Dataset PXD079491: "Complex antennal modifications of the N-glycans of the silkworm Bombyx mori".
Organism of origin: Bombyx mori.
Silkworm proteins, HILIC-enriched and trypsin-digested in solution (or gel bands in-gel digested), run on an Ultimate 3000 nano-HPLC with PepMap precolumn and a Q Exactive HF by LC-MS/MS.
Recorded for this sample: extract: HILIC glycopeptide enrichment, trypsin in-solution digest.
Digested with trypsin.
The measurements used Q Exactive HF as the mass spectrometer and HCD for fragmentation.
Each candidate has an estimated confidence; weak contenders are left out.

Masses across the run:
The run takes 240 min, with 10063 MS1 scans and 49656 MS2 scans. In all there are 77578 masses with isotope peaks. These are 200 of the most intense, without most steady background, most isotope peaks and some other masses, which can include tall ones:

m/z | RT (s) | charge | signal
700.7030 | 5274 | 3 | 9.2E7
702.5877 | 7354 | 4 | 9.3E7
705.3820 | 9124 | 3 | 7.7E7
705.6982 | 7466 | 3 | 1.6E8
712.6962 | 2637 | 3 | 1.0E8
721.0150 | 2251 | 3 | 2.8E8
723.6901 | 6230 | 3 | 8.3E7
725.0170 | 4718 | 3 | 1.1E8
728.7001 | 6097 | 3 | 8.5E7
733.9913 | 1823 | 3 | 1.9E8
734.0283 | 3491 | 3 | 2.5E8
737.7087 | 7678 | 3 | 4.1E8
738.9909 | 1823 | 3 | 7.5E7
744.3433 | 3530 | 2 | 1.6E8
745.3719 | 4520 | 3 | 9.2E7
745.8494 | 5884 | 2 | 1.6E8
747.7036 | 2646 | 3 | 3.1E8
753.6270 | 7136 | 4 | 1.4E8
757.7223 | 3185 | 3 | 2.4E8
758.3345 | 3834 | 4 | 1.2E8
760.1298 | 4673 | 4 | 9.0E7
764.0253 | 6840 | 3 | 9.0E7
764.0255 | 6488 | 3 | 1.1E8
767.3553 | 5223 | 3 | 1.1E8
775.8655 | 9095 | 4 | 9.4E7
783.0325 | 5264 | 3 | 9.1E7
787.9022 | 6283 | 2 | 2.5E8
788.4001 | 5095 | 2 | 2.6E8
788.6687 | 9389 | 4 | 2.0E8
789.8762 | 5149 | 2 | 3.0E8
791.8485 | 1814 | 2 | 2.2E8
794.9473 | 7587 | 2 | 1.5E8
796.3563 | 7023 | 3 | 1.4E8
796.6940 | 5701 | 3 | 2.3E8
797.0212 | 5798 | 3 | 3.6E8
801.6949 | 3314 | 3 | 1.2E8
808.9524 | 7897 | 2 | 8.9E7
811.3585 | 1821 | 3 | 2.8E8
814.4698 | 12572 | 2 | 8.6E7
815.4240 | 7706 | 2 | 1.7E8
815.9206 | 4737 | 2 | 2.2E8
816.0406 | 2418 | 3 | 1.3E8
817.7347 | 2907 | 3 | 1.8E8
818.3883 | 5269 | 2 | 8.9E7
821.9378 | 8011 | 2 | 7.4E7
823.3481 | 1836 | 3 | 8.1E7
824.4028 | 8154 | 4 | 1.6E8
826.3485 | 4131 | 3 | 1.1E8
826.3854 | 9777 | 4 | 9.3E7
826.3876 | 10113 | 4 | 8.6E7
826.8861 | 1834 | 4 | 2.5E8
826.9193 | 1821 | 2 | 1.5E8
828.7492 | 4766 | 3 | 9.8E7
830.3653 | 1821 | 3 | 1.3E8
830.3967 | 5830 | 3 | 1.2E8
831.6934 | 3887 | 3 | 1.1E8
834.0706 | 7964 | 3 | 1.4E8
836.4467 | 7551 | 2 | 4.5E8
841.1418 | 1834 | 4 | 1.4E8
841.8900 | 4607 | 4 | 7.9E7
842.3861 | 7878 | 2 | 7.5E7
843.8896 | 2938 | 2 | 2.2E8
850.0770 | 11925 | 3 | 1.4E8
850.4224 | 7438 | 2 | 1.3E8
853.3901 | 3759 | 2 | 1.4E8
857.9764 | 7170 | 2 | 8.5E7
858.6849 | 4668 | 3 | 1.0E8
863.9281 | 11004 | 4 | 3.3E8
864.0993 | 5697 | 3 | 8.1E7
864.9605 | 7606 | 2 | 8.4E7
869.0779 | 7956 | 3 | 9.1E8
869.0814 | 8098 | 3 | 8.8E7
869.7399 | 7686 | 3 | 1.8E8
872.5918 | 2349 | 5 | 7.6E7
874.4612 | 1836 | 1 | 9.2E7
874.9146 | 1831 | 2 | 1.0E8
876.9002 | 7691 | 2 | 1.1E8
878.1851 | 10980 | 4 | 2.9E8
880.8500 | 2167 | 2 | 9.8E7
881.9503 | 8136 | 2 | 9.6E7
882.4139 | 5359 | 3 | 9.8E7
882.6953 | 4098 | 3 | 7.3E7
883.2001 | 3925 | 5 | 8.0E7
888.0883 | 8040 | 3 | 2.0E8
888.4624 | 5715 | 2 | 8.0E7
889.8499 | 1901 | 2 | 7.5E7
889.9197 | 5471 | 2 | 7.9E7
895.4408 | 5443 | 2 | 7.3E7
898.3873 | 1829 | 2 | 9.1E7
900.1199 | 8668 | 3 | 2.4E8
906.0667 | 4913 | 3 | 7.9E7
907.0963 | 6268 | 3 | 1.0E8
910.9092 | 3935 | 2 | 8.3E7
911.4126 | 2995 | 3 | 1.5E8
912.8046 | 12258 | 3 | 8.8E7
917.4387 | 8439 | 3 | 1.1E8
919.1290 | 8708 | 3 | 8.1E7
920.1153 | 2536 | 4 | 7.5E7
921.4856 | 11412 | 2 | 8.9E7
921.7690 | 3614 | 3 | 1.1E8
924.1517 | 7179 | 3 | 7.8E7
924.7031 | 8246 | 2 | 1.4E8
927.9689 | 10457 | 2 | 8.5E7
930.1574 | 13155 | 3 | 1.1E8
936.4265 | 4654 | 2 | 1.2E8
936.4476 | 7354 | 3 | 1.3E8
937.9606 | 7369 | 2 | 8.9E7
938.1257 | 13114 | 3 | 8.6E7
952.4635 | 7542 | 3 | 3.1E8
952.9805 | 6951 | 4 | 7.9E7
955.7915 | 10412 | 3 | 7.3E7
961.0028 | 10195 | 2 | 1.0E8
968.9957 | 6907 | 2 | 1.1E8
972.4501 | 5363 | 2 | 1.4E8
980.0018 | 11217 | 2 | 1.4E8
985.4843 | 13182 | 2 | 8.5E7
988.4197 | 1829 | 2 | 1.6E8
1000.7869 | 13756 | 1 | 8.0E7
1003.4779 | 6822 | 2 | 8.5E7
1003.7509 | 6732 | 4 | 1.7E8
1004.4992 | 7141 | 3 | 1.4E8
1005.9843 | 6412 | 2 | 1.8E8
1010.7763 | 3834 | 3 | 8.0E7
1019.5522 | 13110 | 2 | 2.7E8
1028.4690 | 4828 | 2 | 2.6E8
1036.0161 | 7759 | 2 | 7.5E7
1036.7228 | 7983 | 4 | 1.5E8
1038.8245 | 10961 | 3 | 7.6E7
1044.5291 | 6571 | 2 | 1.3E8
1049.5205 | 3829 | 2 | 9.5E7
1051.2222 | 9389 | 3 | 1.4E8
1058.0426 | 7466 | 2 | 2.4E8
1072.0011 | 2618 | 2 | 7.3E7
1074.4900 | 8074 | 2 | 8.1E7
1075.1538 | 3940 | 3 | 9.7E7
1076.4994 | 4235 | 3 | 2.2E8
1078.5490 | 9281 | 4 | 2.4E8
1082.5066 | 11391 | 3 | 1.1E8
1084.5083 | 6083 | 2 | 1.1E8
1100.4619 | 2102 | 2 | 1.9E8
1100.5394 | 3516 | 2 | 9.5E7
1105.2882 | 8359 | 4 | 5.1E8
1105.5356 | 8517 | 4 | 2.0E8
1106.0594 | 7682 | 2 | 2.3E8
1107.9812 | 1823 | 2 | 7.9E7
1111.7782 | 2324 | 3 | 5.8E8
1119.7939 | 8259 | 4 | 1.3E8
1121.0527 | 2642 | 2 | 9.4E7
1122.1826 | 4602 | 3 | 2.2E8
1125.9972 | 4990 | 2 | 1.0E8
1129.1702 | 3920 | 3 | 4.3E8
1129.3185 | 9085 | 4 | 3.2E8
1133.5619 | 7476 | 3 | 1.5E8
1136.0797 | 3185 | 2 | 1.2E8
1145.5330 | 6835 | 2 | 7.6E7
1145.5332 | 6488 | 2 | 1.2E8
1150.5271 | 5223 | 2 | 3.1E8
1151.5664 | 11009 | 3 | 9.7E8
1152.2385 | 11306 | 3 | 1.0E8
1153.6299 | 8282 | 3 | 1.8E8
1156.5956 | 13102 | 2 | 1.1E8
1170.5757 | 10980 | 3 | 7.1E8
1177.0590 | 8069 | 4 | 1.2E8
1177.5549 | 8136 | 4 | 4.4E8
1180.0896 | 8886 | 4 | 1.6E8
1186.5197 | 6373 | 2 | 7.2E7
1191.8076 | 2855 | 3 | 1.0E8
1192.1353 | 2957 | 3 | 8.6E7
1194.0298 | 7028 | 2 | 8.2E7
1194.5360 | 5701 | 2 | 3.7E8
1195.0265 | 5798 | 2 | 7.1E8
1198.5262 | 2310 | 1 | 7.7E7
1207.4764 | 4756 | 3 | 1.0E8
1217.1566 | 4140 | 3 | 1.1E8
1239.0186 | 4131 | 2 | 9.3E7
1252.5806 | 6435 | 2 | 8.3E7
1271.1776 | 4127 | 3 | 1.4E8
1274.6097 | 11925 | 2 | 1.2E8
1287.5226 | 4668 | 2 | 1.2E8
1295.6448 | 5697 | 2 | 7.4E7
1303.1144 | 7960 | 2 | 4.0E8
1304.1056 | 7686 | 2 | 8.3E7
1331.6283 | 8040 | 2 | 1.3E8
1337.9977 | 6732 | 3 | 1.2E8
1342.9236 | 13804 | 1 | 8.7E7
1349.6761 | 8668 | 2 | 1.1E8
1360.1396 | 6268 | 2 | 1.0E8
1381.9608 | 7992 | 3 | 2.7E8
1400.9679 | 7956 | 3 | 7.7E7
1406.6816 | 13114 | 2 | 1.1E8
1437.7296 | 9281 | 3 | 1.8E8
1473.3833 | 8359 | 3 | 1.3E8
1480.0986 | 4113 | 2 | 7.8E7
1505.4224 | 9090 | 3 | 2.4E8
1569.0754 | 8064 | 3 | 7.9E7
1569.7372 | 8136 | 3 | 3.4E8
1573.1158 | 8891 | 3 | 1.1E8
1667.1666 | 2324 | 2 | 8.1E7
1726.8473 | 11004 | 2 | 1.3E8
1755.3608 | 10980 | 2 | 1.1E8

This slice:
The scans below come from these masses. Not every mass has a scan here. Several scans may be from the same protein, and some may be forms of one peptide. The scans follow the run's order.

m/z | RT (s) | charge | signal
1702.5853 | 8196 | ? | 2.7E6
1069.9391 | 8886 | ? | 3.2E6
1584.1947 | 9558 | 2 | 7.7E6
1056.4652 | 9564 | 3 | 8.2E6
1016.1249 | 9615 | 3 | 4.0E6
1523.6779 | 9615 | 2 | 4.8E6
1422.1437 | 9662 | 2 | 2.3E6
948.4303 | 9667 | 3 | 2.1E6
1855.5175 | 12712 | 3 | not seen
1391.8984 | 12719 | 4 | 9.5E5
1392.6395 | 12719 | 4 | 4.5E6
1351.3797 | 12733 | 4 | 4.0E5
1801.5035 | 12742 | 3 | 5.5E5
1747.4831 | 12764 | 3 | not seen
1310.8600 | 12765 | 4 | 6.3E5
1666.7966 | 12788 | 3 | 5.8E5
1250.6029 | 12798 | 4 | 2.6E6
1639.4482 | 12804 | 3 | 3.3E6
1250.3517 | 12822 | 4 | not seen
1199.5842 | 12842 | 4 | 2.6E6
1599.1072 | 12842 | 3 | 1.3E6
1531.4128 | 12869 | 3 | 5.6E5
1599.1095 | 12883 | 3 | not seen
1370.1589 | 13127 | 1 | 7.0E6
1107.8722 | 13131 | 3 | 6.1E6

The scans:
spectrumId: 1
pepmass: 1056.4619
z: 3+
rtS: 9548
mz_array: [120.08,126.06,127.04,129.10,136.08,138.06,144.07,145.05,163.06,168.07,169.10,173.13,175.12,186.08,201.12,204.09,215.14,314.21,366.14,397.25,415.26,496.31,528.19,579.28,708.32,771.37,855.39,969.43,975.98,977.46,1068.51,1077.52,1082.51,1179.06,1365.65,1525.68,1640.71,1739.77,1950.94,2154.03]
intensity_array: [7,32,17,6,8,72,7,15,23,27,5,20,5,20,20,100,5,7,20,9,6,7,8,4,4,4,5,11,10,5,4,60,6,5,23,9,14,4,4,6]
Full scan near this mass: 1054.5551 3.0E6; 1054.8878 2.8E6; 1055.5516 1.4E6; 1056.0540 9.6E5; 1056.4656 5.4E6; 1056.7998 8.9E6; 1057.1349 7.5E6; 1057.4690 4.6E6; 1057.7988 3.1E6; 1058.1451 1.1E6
Proposed peptide: TVLTVDC[+57.0215]PWLNFESN[+1216.4229]R
Confidence: 90%
Peak labels:
120.08: immonium F
138.06: oxonium HexNAc fragment
144.07: oxonium HexNAc fragment
168.07: oxonium HexNAc-2H2O
173.13: a2
175.12: y1
186.08: oxonium HexNAc-H2O
201.12: b2
204.09: oxonium HexNAc
215.14: int. LT
314.21: b3
366.14: oxonium HexHexNAc
397.25: b4-H2O
415.26: b4
496.31: b5-H2O
528.19: oxonium Hex2HexNAc
771.37: b7-H2O
975.98: Y0 2+
1077.52: Y1 2+
1179.06: Y2 2+
1950.94: Y0
2154.03: Y1

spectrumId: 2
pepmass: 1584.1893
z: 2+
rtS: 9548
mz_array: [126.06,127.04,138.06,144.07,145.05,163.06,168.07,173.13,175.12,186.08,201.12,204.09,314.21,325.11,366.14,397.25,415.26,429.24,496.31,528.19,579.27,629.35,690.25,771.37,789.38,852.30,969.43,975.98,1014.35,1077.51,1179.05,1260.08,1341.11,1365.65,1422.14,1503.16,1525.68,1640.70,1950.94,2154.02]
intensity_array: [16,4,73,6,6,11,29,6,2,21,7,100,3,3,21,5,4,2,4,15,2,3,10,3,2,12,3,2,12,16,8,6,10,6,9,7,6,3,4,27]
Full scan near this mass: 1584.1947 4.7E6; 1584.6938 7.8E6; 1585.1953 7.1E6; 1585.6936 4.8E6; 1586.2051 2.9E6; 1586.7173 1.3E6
Proposed peptide: TVLTVDC[+57.0215]PWLNFESN[+1216.4229]R
Confidence: 90%
Peak labels:
138.06: oxonium HexNAc fragment
144.07: oxonium HexNAc fragment
168.07: oxonium HexNAc-2H2O
173.13: a2
175.12: y1
186.08: oxonium HexNAc-H2O
201.12: b2
204.09: oxonium HexNAc
314.21: b3
366.14: oxonium HexHexNAc
397.25: b4-H2O
415.26: b4
429.24: int. LTVD
496.31: b5-H2O
528.19: oxonium Hex2HexNAc
629.35: b6
771.37: b7-H2O
789.38: b7
975.98: Y0 2+
1077.51: Y1 2+
1179.05: Y2 2+
1260.08: Y3 2+
1341.11: Y4 2+
1422.14: Y5 2+
1950.94: Y0
2154.02: Y1

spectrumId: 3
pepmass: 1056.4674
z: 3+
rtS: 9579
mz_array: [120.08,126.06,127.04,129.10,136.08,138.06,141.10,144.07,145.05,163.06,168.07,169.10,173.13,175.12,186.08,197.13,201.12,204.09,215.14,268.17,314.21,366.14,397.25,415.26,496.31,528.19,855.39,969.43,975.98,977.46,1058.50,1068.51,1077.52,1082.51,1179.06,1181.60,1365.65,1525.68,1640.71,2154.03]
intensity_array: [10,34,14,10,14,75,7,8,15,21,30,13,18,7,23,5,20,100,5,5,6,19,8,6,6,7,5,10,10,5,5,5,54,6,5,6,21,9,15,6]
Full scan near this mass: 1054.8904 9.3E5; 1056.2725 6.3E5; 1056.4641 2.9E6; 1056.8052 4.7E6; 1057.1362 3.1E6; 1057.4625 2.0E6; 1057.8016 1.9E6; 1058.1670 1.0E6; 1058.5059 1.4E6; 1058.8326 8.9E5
Proposed peptide: TVLTVDC[+57.0215]PWLNFESNR with an N-glycan of about 1216 Da, composition not settled
Confidence: 90%
Peak labels:
120.08: immonium F
138.06: oxonium HexNAc fragment
144.07: oxonium HexNAc fragment
168.07: oxonium HexNAc-2H2O
173.13: a2
175.12: y1
186.08: oxonium HexNAc-H2O
197.13: int. LT-H2O
201.12: b2
204.09: oxonium HexNAc
215.14: int. LT
314.21: b3
366.14: oxonium HexHexNAc
397.25: b4-H2O
415.26: b4
496.31: b5-H2O
528.19: oxonium Hex2HexNAc
975.98: Y0 2+
1077.52: Y1 2+
1179.06: Y2 2+
2154.03: Y1

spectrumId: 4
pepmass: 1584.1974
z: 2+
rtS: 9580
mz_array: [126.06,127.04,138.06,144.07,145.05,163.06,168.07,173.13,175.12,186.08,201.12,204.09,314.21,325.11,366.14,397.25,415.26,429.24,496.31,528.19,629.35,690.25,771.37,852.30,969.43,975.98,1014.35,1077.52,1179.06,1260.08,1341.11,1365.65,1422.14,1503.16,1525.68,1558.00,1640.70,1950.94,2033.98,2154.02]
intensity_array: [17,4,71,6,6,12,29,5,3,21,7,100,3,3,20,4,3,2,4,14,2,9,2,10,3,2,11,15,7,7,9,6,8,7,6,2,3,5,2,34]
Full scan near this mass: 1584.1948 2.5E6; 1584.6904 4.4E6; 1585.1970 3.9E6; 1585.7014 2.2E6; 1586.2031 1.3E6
Proposed peptide: TVLTVDC[+57.0215]PWLNFESNR carrying about 1216 Da of N-glycan of unsettled composition
Confidence: 90%
Peak labels:
138.06: oxonium HexNAc fragment
144.07: oxonium HexNAc fragment
168.07: oxonium HexNAc-2H2O
173.13: a2
175.12: y1
186.08: oxonium HexNAc-H2O
201.12: b2
204.09: oxonium HexNAc
314.21: b3
366.14: oxonium HexHexNAc
397.25: b4-H2O
415.26: b4
429.24: int. LTVD
496.31: b5-H2O
528.19: oxonium Hex2HexNAc
629.35: b6
771.37: b7-H2O
975.98: Y0 2+
1077.52: Y1 2+
1179.06: Y2 2+
1260.08: Y3 2+
1341.11: Y4 2+
1422.14: Y5 2+
1950.94: Y0
2154.02: Y1

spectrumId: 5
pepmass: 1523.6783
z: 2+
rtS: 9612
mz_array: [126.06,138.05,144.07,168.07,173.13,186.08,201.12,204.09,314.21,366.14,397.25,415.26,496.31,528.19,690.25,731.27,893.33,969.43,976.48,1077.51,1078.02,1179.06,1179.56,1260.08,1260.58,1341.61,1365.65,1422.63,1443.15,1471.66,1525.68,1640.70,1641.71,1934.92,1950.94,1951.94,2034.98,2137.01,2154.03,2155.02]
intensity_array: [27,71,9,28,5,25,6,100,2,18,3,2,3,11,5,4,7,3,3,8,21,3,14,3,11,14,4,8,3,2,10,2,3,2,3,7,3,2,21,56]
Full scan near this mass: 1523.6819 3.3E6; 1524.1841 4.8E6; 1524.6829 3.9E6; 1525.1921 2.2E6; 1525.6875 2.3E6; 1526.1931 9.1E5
Proposed peptide: TVLTVDC[+57.0215]PWLNFESN[+1095.3966]R
Confidence: 90%
Peak labels:
138.05: oxonium HexNAc fragment
144.07: oxonium HexNAc fragment
168.07: oxonium HexNAc-2H2O
173.13: a2
186.08: oxonium HexNAc-H2O
201.12: b2
204.09: oxonium HexNAc
314.21: b3
366.14: oxonium HexHexNAc
397.25: b4-H2O
415.26: b4
496.31: b5-H2O
528.19: oxonium Hex2HexNAc
1077.51: Y1 2+
1179.06: Y2 2+
1260.08: Y3 2+
1950.94: Y0
1951.94: Y0 M+1
2154.03: Y1

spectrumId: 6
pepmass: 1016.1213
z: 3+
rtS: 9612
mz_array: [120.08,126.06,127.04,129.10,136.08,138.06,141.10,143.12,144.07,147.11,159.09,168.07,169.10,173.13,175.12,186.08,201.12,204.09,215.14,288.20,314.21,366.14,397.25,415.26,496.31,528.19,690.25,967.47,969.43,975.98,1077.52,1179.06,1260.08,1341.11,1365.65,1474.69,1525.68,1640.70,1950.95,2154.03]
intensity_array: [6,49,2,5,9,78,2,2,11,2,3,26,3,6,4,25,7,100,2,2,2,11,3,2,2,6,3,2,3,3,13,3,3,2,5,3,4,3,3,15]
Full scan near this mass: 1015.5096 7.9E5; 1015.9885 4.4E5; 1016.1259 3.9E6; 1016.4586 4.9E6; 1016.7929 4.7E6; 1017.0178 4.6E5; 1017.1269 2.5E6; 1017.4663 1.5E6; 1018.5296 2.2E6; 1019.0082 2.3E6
Proposed peptide: TVLTVDC[+57.0215]PWLNFESN[+1095.3966]R
Confidence: 90%
Peak labels:
120.08: immonium F
138.06: oxonium HexNAc fragment
144.07: oxonium HexNAc fragment
159.09: immonium W
168.07: oxonium HexNAc-2H2O
173.13: a2
175.12: y1
186.08: oxonium HexNAc-H2O
201.12: b2
204.09: oxonium HexNAc
215.14: int. LT
314.21: b3
366.14: oxonium HexHexNAc
397.25: b4-H2O
415.26: b4
496.31: b5-H2O
528.19: oxonium Hex2HexNAc
975.98: Y0 2+
1077.52: Y1 2+
1179.06: Y2 2+
1260.08: Y3 2+
1341.11: Y4 2+
1950.95: Y0
2154.03: Y1

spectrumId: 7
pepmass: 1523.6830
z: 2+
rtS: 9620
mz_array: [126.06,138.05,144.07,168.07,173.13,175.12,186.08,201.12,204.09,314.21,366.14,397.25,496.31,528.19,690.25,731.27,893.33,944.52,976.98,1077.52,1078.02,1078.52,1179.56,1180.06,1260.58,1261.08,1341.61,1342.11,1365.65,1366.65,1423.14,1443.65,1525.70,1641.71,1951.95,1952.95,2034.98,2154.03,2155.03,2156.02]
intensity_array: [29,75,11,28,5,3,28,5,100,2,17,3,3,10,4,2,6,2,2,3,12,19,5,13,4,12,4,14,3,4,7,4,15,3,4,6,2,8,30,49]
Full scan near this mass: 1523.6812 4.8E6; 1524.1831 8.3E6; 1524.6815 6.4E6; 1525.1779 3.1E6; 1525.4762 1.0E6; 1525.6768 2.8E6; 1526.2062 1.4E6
Proposed peptide: unidentified

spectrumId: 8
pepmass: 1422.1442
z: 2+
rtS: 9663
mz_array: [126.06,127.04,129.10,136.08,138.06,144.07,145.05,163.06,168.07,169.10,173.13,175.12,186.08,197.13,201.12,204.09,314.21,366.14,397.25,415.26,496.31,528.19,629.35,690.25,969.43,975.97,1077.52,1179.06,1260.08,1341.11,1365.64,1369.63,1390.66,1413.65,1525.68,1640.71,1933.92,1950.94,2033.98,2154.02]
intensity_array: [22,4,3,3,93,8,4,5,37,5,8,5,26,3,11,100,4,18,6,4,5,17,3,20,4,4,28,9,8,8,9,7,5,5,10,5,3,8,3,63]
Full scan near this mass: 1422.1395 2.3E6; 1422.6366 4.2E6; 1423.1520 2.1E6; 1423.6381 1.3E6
Proposed peptide: TVLTVDC[+57.0215]PWLNFESNR with an N-glycan of about 892 Da, composition not settled
Confidence: 90%
Peak labels:
138.06: oxonium HexNAc fragment
144.07: oxonium HexNAc fragment
168.07: oxonium HexNAc-2H2O
173.13: a2
175.12: y1
186.08: oxonium HexNAc-H2O
201.12: b2
204.09: oxonium HexNAc
314.21: b3
366.14: oxonium HexHexNAc
397.25: b4-H2O
415.26: b4
496.31: b5-H2O
528.19: oxonium Hex2HexNAc
629.35: b6
975.97: Y0 2+
1077.52: Y1 2+
1179.06: Y2 2+
1260.08: Y3 2+
1341.11: Y4 2+
1950.94: Y0
2154.02: Y1

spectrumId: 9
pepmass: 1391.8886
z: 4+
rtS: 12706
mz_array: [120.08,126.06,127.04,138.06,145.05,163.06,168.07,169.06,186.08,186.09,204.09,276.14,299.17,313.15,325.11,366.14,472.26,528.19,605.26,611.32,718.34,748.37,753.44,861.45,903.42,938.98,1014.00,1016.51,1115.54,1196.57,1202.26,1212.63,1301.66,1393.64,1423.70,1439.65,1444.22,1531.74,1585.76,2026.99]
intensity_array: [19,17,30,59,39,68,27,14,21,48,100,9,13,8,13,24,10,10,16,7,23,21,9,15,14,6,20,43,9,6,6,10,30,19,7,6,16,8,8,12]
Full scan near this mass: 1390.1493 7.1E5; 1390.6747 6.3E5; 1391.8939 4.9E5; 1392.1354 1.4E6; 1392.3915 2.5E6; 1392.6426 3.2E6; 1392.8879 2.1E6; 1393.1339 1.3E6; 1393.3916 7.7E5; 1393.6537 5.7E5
Proposed peptide: unassigned

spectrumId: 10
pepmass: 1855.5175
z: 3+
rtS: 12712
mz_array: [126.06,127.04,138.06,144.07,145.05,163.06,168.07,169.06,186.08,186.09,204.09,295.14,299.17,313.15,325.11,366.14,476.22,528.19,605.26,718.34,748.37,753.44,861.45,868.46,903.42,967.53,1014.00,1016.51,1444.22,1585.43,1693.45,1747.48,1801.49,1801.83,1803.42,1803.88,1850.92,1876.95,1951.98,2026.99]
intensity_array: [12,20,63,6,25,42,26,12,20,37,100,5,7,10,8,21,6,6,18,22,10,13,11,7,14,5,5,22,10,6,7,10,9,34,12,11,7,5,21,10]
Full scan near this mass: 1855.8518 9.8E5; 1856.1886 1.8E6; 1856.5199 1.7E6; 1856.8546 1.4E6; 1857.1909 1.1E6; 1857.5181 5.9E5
Proposed peptide: no peptide assigned

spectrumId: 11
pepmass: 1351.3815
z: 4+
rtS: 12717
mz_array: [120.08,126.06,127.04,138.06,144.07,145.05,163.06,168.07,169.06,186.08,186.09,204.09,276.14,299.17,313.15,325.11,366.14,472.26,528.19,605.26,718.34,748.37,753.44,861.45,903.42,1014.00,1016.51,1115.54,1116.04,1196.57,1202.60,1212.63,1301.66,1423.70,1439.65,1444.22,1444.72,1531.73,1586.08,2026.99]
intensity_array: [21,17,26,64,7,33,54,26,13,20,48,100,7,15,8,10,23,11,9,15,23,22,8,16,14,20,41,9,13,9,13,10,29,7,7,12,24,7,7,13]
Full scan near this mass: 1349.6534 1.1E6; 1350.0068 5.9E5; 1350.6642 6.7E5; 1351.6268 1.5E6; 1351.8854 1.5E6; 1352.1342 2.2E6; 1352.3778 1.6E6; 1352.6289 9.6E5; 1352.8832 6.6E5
Proposed peptide: no confident match

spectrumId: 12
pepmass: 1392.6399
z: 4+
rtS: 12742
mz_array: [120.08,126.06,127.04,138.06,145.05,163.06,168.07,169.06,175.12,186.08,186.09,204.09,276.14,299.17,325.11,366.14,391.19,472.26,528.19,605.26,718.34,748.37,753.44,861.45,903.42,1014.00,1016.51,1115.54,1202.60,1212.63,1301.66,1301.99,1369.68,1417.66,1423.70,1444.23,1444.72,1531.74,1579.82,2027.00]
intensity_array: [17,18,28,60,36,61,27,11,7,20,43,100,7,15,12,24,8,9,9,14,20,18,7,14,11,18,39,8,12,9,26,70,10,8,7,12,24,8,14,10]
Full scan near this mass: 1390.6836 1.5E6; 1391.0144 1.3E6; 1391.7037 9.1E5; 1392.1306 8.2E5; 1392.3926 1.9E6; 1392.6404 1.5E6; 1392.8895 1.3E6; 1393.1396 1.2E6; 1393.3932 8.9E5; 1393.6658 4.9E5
Proposed peptide: unknown

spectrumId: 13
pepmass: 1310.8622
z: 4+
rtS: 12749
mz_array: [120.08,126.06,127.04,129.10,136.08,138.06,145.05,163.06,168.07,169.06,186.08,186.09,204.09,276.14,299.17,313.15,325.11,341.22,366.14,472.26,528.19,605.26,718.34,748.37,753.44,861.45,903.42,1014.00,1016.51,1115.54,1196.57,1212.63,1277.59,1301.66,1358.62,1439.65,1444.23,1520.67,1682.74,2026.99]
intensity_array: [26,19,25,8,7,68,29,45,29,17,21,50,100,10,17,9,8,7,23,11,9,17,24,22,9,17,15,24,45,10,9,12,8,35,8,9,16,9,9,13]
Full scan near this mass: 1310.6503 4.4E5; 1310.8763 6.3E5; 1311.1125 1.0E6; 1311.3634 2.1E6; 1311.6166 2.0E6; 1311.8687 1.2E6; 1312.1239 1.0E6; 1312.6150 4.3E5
Proposed peptide: none found

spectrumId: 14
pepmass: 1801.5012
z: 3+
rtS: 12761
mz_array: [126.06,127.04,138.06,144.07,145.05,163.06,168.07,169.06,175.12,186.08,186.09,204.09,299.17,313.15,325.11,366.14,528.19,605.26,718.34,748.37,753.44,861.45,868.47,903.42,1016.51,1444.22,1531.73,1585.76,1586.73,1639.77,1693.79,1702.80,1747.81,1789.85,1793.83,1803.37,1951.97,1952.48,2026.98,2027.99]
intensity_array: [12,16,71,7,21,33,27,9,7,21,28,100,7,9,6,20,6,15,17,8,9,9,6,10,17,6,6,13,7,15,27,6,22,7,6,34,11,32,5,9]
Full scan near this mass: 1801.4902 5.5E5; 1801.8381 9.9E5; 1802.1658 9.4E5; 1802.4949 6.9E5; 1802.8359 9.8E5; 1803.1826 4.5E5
Proposed peptide: no reliable match

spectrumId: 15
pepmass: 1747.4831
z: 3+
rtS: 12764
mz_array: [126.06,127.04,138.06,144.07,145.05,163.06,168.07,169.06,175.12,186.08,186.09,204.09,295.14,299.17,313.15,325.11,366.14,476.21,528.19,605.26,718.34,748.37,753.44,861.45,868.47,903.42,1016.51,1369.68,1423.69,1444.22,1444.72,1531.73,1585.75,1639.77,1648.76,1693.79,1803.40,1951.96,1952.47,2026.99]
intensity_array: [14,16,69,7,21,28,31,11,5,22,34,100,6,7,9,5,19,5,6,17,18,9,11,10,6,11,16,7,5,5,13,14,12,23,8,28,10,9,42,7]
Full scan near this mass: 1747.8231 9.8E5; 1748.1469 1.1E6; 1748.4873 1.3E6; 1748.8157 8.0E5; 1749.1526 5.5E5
Proposed peptide: unidentified

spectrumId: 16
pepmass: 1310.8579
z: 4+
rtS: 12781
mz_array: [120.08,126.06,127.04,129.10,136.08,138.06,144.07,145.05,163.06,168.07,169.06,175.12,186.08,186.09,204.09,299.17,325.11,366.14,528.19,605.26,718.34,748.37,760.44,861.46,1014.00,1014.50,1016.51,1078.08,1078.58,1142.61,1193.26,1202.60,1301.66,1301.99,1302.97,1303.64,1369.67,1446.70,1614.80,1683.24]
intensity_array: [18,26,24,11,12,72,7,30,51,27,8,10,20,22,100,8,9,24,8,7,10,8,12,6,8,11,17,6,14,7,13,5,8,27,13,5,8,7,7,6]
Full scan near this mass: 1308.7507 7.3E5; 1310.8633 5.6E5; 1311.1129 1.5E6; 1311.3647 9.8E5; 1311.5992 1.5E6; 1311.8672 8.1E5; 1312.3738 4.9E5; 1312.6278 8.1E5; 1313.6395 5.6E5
Proposed peptide: not identified

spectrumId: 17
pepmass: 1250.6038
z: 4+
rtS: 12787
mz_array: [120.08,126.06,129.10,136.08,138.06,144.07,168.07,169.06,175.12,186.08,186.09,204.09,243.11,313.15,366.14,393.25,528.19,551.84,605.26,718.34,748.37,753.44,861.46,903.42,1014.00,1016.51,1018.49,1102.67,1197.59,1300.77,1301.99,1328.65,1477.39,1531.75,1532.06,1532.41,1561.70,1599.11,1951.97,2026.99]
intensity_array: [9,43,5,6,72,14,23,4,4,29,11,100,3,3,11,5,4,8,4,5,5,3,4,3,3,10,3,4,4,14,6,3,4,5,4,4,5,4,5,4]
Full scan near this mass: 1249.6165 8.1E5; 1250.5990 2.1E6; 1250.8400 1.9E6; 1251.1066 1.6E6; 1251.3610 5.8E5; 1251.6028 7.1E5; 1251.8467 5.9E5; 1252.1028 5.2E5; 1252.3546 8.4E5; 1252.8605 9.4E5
Proposed peptide: not identified

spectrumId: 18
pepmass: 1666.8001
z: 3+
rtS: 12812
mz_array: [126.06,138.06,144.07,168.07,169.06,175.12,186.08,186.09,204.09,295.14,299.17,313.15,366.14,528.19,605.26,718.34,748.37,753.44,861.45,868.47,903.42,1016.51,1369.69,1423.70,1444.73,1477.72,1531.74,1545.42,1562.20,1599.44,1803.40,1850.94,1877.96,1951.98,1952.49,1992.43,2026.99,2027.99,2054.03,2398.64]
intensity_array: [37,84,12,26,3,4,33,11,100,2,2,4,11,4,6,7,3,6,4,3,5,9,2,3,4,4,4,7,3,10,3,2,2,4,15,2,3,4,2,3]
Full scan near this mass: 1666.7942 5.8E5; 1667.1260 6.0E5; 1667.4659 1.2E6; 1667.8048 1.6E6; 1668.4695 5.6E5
Proposed peptide: no peptide assigned

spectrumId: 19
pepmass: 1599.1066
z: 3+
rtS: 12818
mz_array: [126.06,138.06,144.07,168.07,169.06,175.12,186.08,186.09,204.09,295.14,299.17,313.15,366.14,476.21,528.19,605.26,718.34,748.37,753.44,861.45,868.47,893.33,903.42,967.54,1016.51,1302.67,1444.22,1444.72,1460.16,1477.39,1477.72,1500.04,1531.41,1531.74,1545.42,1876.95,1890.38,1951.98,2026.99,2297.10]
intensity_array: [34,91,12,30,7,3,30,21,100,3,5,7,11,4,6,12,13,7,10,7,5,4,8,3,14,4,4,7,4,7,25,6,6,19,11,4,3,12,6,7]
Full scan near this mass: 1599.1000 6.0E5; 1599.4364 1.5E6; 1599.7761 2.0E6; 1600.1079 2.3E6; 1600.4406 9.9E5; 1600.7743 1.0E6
Proposed peptide: GQIPSQYEIPVFQFEIPYFNATYVDHNLITR with an N-glycan of about 1095 Da, composition not settled
Confidence: 90%
Peak labels:
138.06: oxonium HexNAc fragment
144.07: oxonium HexNAc fragment
168.07: oxonium HexNAc-2H2O
169.06: b2-NH3
175.12: y1
186.08: oxonium HexNAc-H2O
186.09: b2
204.09: oxonium HexNAc
295.14: int. PSQ-H2O
299.17: b3
313.15: int. PSQ
366.14: oxonium HexHexNAc
476.21: int. PSQY
528.19: oxonium Hex2HexNAc
605.26: int. PSQYE
718.34: int. PSQYEI
748.37: int. PVFQFE
753.44: y6
868.47: y7
903.42: b8
967.54: y8
1016.51: b9
1477.39: Y4 3+
1477.72: Y4 3+ M+1
1531.41: Y5 3+
1531.74: Y5 3+ M+1
1876.95: b16
1951.98: Y1 2+

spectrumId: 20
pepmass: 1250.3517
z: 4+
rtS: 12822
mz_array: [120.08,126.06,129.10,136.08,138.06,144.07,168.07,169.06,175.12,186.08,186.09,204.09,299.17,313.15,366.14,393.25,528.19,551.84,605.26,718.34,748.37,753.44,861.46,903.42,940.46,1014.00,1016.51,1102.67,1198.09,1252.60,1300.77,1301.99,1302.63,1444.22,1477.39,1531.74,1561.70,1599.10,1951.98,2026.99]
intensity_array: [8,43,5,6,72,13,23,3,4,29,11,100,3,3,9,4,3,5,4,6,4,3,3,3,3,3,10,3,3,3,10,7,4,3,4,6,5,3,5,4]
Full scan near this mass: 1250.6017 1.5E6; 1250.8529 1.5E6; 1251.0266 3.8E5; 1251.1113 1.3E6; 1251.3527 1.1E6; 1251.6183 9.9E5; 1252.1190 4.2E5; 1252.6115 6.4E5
Proposed peptide: unknown

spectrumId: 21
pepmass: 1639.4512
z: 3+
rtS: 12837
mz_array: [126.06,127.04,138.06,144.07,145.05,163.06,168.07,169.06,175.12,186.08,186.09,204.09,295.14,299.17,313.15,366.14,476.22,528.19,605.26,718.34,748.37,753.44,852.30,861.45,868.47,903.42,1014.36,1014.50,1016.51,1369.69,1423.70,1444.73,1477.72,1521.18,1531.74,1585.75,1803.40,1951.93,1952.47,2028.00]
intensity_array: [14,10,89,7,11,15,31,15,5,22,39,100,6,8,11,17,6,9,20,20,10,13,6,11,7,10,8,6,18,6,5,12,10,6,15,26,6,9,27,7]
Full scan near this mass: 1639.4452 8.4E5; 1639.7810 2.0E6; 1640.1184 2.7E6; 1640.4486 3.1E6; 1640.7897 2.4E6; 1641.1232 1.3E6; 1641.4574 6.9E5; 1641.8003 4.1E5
Proposed peptide: unassigned

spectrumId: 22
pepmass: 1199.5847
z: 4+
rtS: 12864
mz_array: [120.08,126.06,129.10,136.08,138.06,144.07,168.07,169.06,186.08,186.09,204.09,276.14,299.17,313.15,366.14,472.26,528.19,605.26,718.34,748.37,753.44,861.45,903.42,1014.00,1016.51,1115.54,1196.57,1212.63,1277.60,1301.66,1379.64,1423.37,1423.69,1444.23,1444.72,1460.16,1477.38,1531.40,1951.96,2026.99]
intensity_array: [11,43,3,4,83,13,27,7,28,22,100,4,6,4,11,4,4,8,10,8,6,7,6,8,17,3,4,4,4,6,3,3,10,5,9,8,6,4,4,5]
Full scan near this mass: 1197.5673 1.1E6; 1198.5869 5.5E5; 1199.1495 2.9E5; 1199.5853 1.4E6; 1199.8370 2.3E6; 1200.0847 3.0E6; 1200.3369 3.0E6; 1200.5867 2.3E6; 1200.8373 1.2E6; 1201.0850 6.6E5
Proposed peptide: GQIPSQYEIPVFQFEIPYFNATYVDHNLITR carrying about 1095 Da of N-glycan of unsettled composition
Confidence: 90%
Peak labels:
120.08: immonium F
136.08: immonium Y
138.06: oxonium HexNAc fragment
144.07: oxonium HexNAc fragment
168.07: oxonium HexNAc-2H2O
169.06: b2-NH3
186.08: oxonium HexNAc-H2O
186.09: b2
204.09: oxonium HexNAc
276.14: int. FQ
299.17: b3
313.15: int. PSQ
366.14: oxonium HexHexNAc
472.26: int. PVFQ
528.19: oxonium Hex2HexNAc
605.26: int. PSQYE
718.34: int. PSQYEI
748.37: int. PVFQFE
753.44: y6
903.42: b8
1016.51: b9
1212.63: b11
1301.66: Y1 3+
1423.37: Y3 3+
1477.38: Y4 3+
1531.40: Y5 3+
1951.96: Y1 2+

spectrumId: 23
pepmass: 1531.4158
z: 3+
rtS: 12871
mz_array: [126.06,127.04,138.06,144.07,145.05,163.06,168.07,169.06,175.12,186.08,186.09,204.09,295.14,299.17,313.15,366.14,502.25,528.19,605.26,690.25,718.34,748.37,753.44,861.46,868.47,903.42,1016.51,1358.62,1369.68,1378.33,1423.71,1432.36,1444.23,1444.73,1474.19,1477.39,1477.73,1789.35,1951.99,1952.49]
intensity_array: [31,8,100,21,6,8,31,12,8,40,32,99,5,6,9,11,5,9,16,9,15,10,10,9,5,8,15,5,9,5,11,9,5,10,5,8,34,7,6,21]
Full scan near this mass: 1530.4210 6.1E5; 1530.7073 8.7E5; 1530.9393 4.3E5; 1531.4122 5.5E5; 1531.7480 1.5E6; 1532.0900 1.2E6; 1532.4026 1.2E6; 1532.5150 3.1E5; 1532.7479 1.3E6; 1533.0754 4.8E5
Proposed peptide: GQIPSQYEIPVFQFEIPYFNATYVDHNLITR carrying about 892 Da of N-glycan of unsettled composition
Confidence: 90%
Peak labels:
138.06: oxonium HexNAc fragment
144.07: oxonium HexNAc fragment
168.07: oxonium HexNAc-2H2O
169.06: b2-NH3
175.12: y1
186.08: oxonium HexNAc-H2O
186.09: b2
204.09: oxonium HexNAc
295.14: int. PSQ-H2O
299.17: b3
313.15: int. PSQ
366.14: oxonium HexHexNAc
528.19: oxonium Hex2HexNAc
605.26: int. PSQYE
718.34: int. PSQYEI
748.37: int. PVFQFE
753.44: y6
868.47: y7
903.42: b8
1016.51: b9
1477.39: Y4 3+
1477.73: Y4 3+ M+1
1951.99: Y1 2+
1952.49: Y1 2+ M+1

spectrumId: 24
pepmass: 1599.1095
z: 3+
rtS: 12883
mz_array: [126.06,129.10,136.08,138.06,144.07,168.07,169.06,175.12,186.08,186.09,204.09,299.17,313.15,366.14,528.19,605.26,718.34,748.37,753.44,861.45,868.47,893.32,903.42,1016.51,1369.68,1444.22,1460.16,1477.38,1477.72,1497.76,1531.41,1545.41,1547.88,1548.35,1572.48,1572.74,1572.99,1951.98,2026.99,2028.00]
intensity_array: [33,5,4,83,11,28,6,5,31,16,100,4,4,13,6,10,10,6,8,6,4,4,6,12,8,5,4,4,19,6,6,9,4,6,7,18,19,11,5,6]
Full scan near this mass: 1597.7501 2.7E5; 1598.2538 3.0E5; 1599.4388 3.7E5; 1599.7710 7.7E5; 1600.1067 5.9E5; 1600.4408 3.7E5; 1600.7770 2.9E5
Proposed peptide: GQIPSQYEIPVFQFEIPYFNATYVDHNLITR carrying about 1095 Da of N-glycan of unsettled composition
Confidence: 90%
Peak labels:
136.08: immonium Y
138.06: oxonium HexNAc fragment
144.07: oxonium HexNAc fragment
168.07: oxonium HexNAc-2H2O
169.06: b2-NH3
175.12: y1
186.08: oxonium HexNAc-H2O
186.09: b2
204.09: oxonium HexNAc
299.17: b3
313.15: int. PSQ
366.14: oxonium HexHexNAc
528.19: oxonium Hex2HexNAc
605.26: int. PSQYE
718.34: int. PSQYEI
748.37: int. PVFQFE
753.44: y6
868.47: y7
903.42: b8
1016.51: b9
1477.38: Y4 3+
1477.72: Y4 3+ M+1
1531.41: Y5 3+
1951.98: Y1 2+

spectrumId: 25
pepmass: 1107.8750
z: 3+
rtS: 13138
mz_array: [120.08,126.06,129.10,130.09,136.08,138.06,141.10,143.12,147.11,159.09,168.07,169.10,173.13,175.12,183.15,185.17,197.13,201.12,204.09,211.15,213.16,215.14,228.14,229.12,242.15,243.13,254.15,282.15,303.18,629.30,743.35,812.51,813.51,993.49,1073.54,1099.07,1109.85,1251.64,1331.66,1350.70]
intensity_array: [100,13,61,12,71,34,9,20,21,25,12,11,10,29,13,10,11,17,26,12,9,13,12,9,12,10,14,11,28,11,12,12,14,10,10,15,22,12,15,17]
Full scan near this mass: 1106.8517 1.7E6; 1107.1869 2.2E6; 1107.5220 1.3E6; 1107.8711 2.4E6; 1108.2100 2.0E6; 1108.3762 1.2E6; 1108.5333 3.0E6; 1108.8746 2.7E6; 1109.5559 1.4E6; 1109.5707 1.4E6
Proposed peptide: GNNFDLC[+57.0215]SAFTFADLAGGLPIFHINPNDQR
Confidence: 60%
Peak labels:
120.08: immonium F
175.12: y1
228.14: int. GGL
242.15: int. LAG
303.18: y2
629.30: y5
743.35: y6
993.49: y8
1350.70: y11

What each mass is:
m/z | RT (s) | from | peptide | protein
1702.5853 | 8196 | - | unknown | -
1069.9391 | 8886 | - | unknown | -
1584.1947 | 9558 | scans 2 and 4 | TVLTVDC[+57.0215]PWLNFESN[+1216.4229]R | P25
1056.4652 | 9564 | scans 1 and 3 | TVLTVDC[+57.0215]PWLNFESN[+1216.4229]R | P25
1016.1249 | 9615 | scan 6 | TVLTVDC[+57.0215]PWLNFESN[+1095.3966]R | P25
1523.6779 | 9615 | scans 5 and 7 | TVLTVDC[+57.0215]PWLNFESN[+1095.3966]R | P25
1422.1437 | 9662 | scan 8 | TVLTVDC[+57.0215]PWLNFESNR, glycosylated (about 892 Da of glycan, composition uncertain) | P25
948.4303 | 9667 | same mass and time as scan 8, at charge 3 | TVLTVDC[+57.0215]PWLNFESNR plus an N-glycan near 892 Da; its composition is open | P25
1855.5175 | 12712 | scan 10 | unknown | -
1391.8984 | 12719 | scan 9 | unknown | -
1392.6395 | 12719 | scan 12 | unknown | -
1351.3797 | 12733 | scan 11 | unknown | -
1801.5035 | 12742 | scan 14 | unknown | -
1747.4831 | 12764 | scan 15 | unknown | -
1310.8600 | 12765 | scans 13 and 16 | unknown | -
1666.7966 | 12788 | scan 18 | unknown | -
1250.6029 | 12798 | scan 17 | unknown | -
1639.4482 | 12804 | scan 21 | unknown | -
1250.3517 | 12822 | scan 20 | unknown | -
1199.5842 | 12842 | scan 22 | GQIPSQYEIPVFQFEIPYFNATYVDHNLITR plus an N-glycan near 1095 Da; its composition is open | P25
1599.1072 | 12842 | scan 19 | GQIPSQYEIPVFQFEIPYFNATYVDHNLITR plus an N-glycan near 1095 Da; its composition is open | P25
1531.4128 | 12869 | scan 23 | GQIPSQYEIPVFQFEIPYFNATYVDHNLITR plus an N-glycan near 892 Da; its composition is open | P25
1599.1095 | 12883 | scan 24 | GQIPSQYEIPVFQFEIPYFNATYVDHNLITR, glycosylated (about 1095 Da of glycan, composition uncertain) | P25
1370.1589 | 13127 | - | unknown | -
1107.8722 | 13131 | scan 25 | GNNFDLC[+57.0215]SAFTFADLAGGLPIFHINPNDQR (uncertain) | P25, if the peptide is right

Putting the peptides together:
- Scans 1, 2, 3, 4, 5, 6, 8, 19, 22, 23 and 24: 2 peptides of Fibrohexamerin (P25, P04148). These scans cover residues 50-80 and 99-114 of its 220 residues. Scan 25 may belong here too.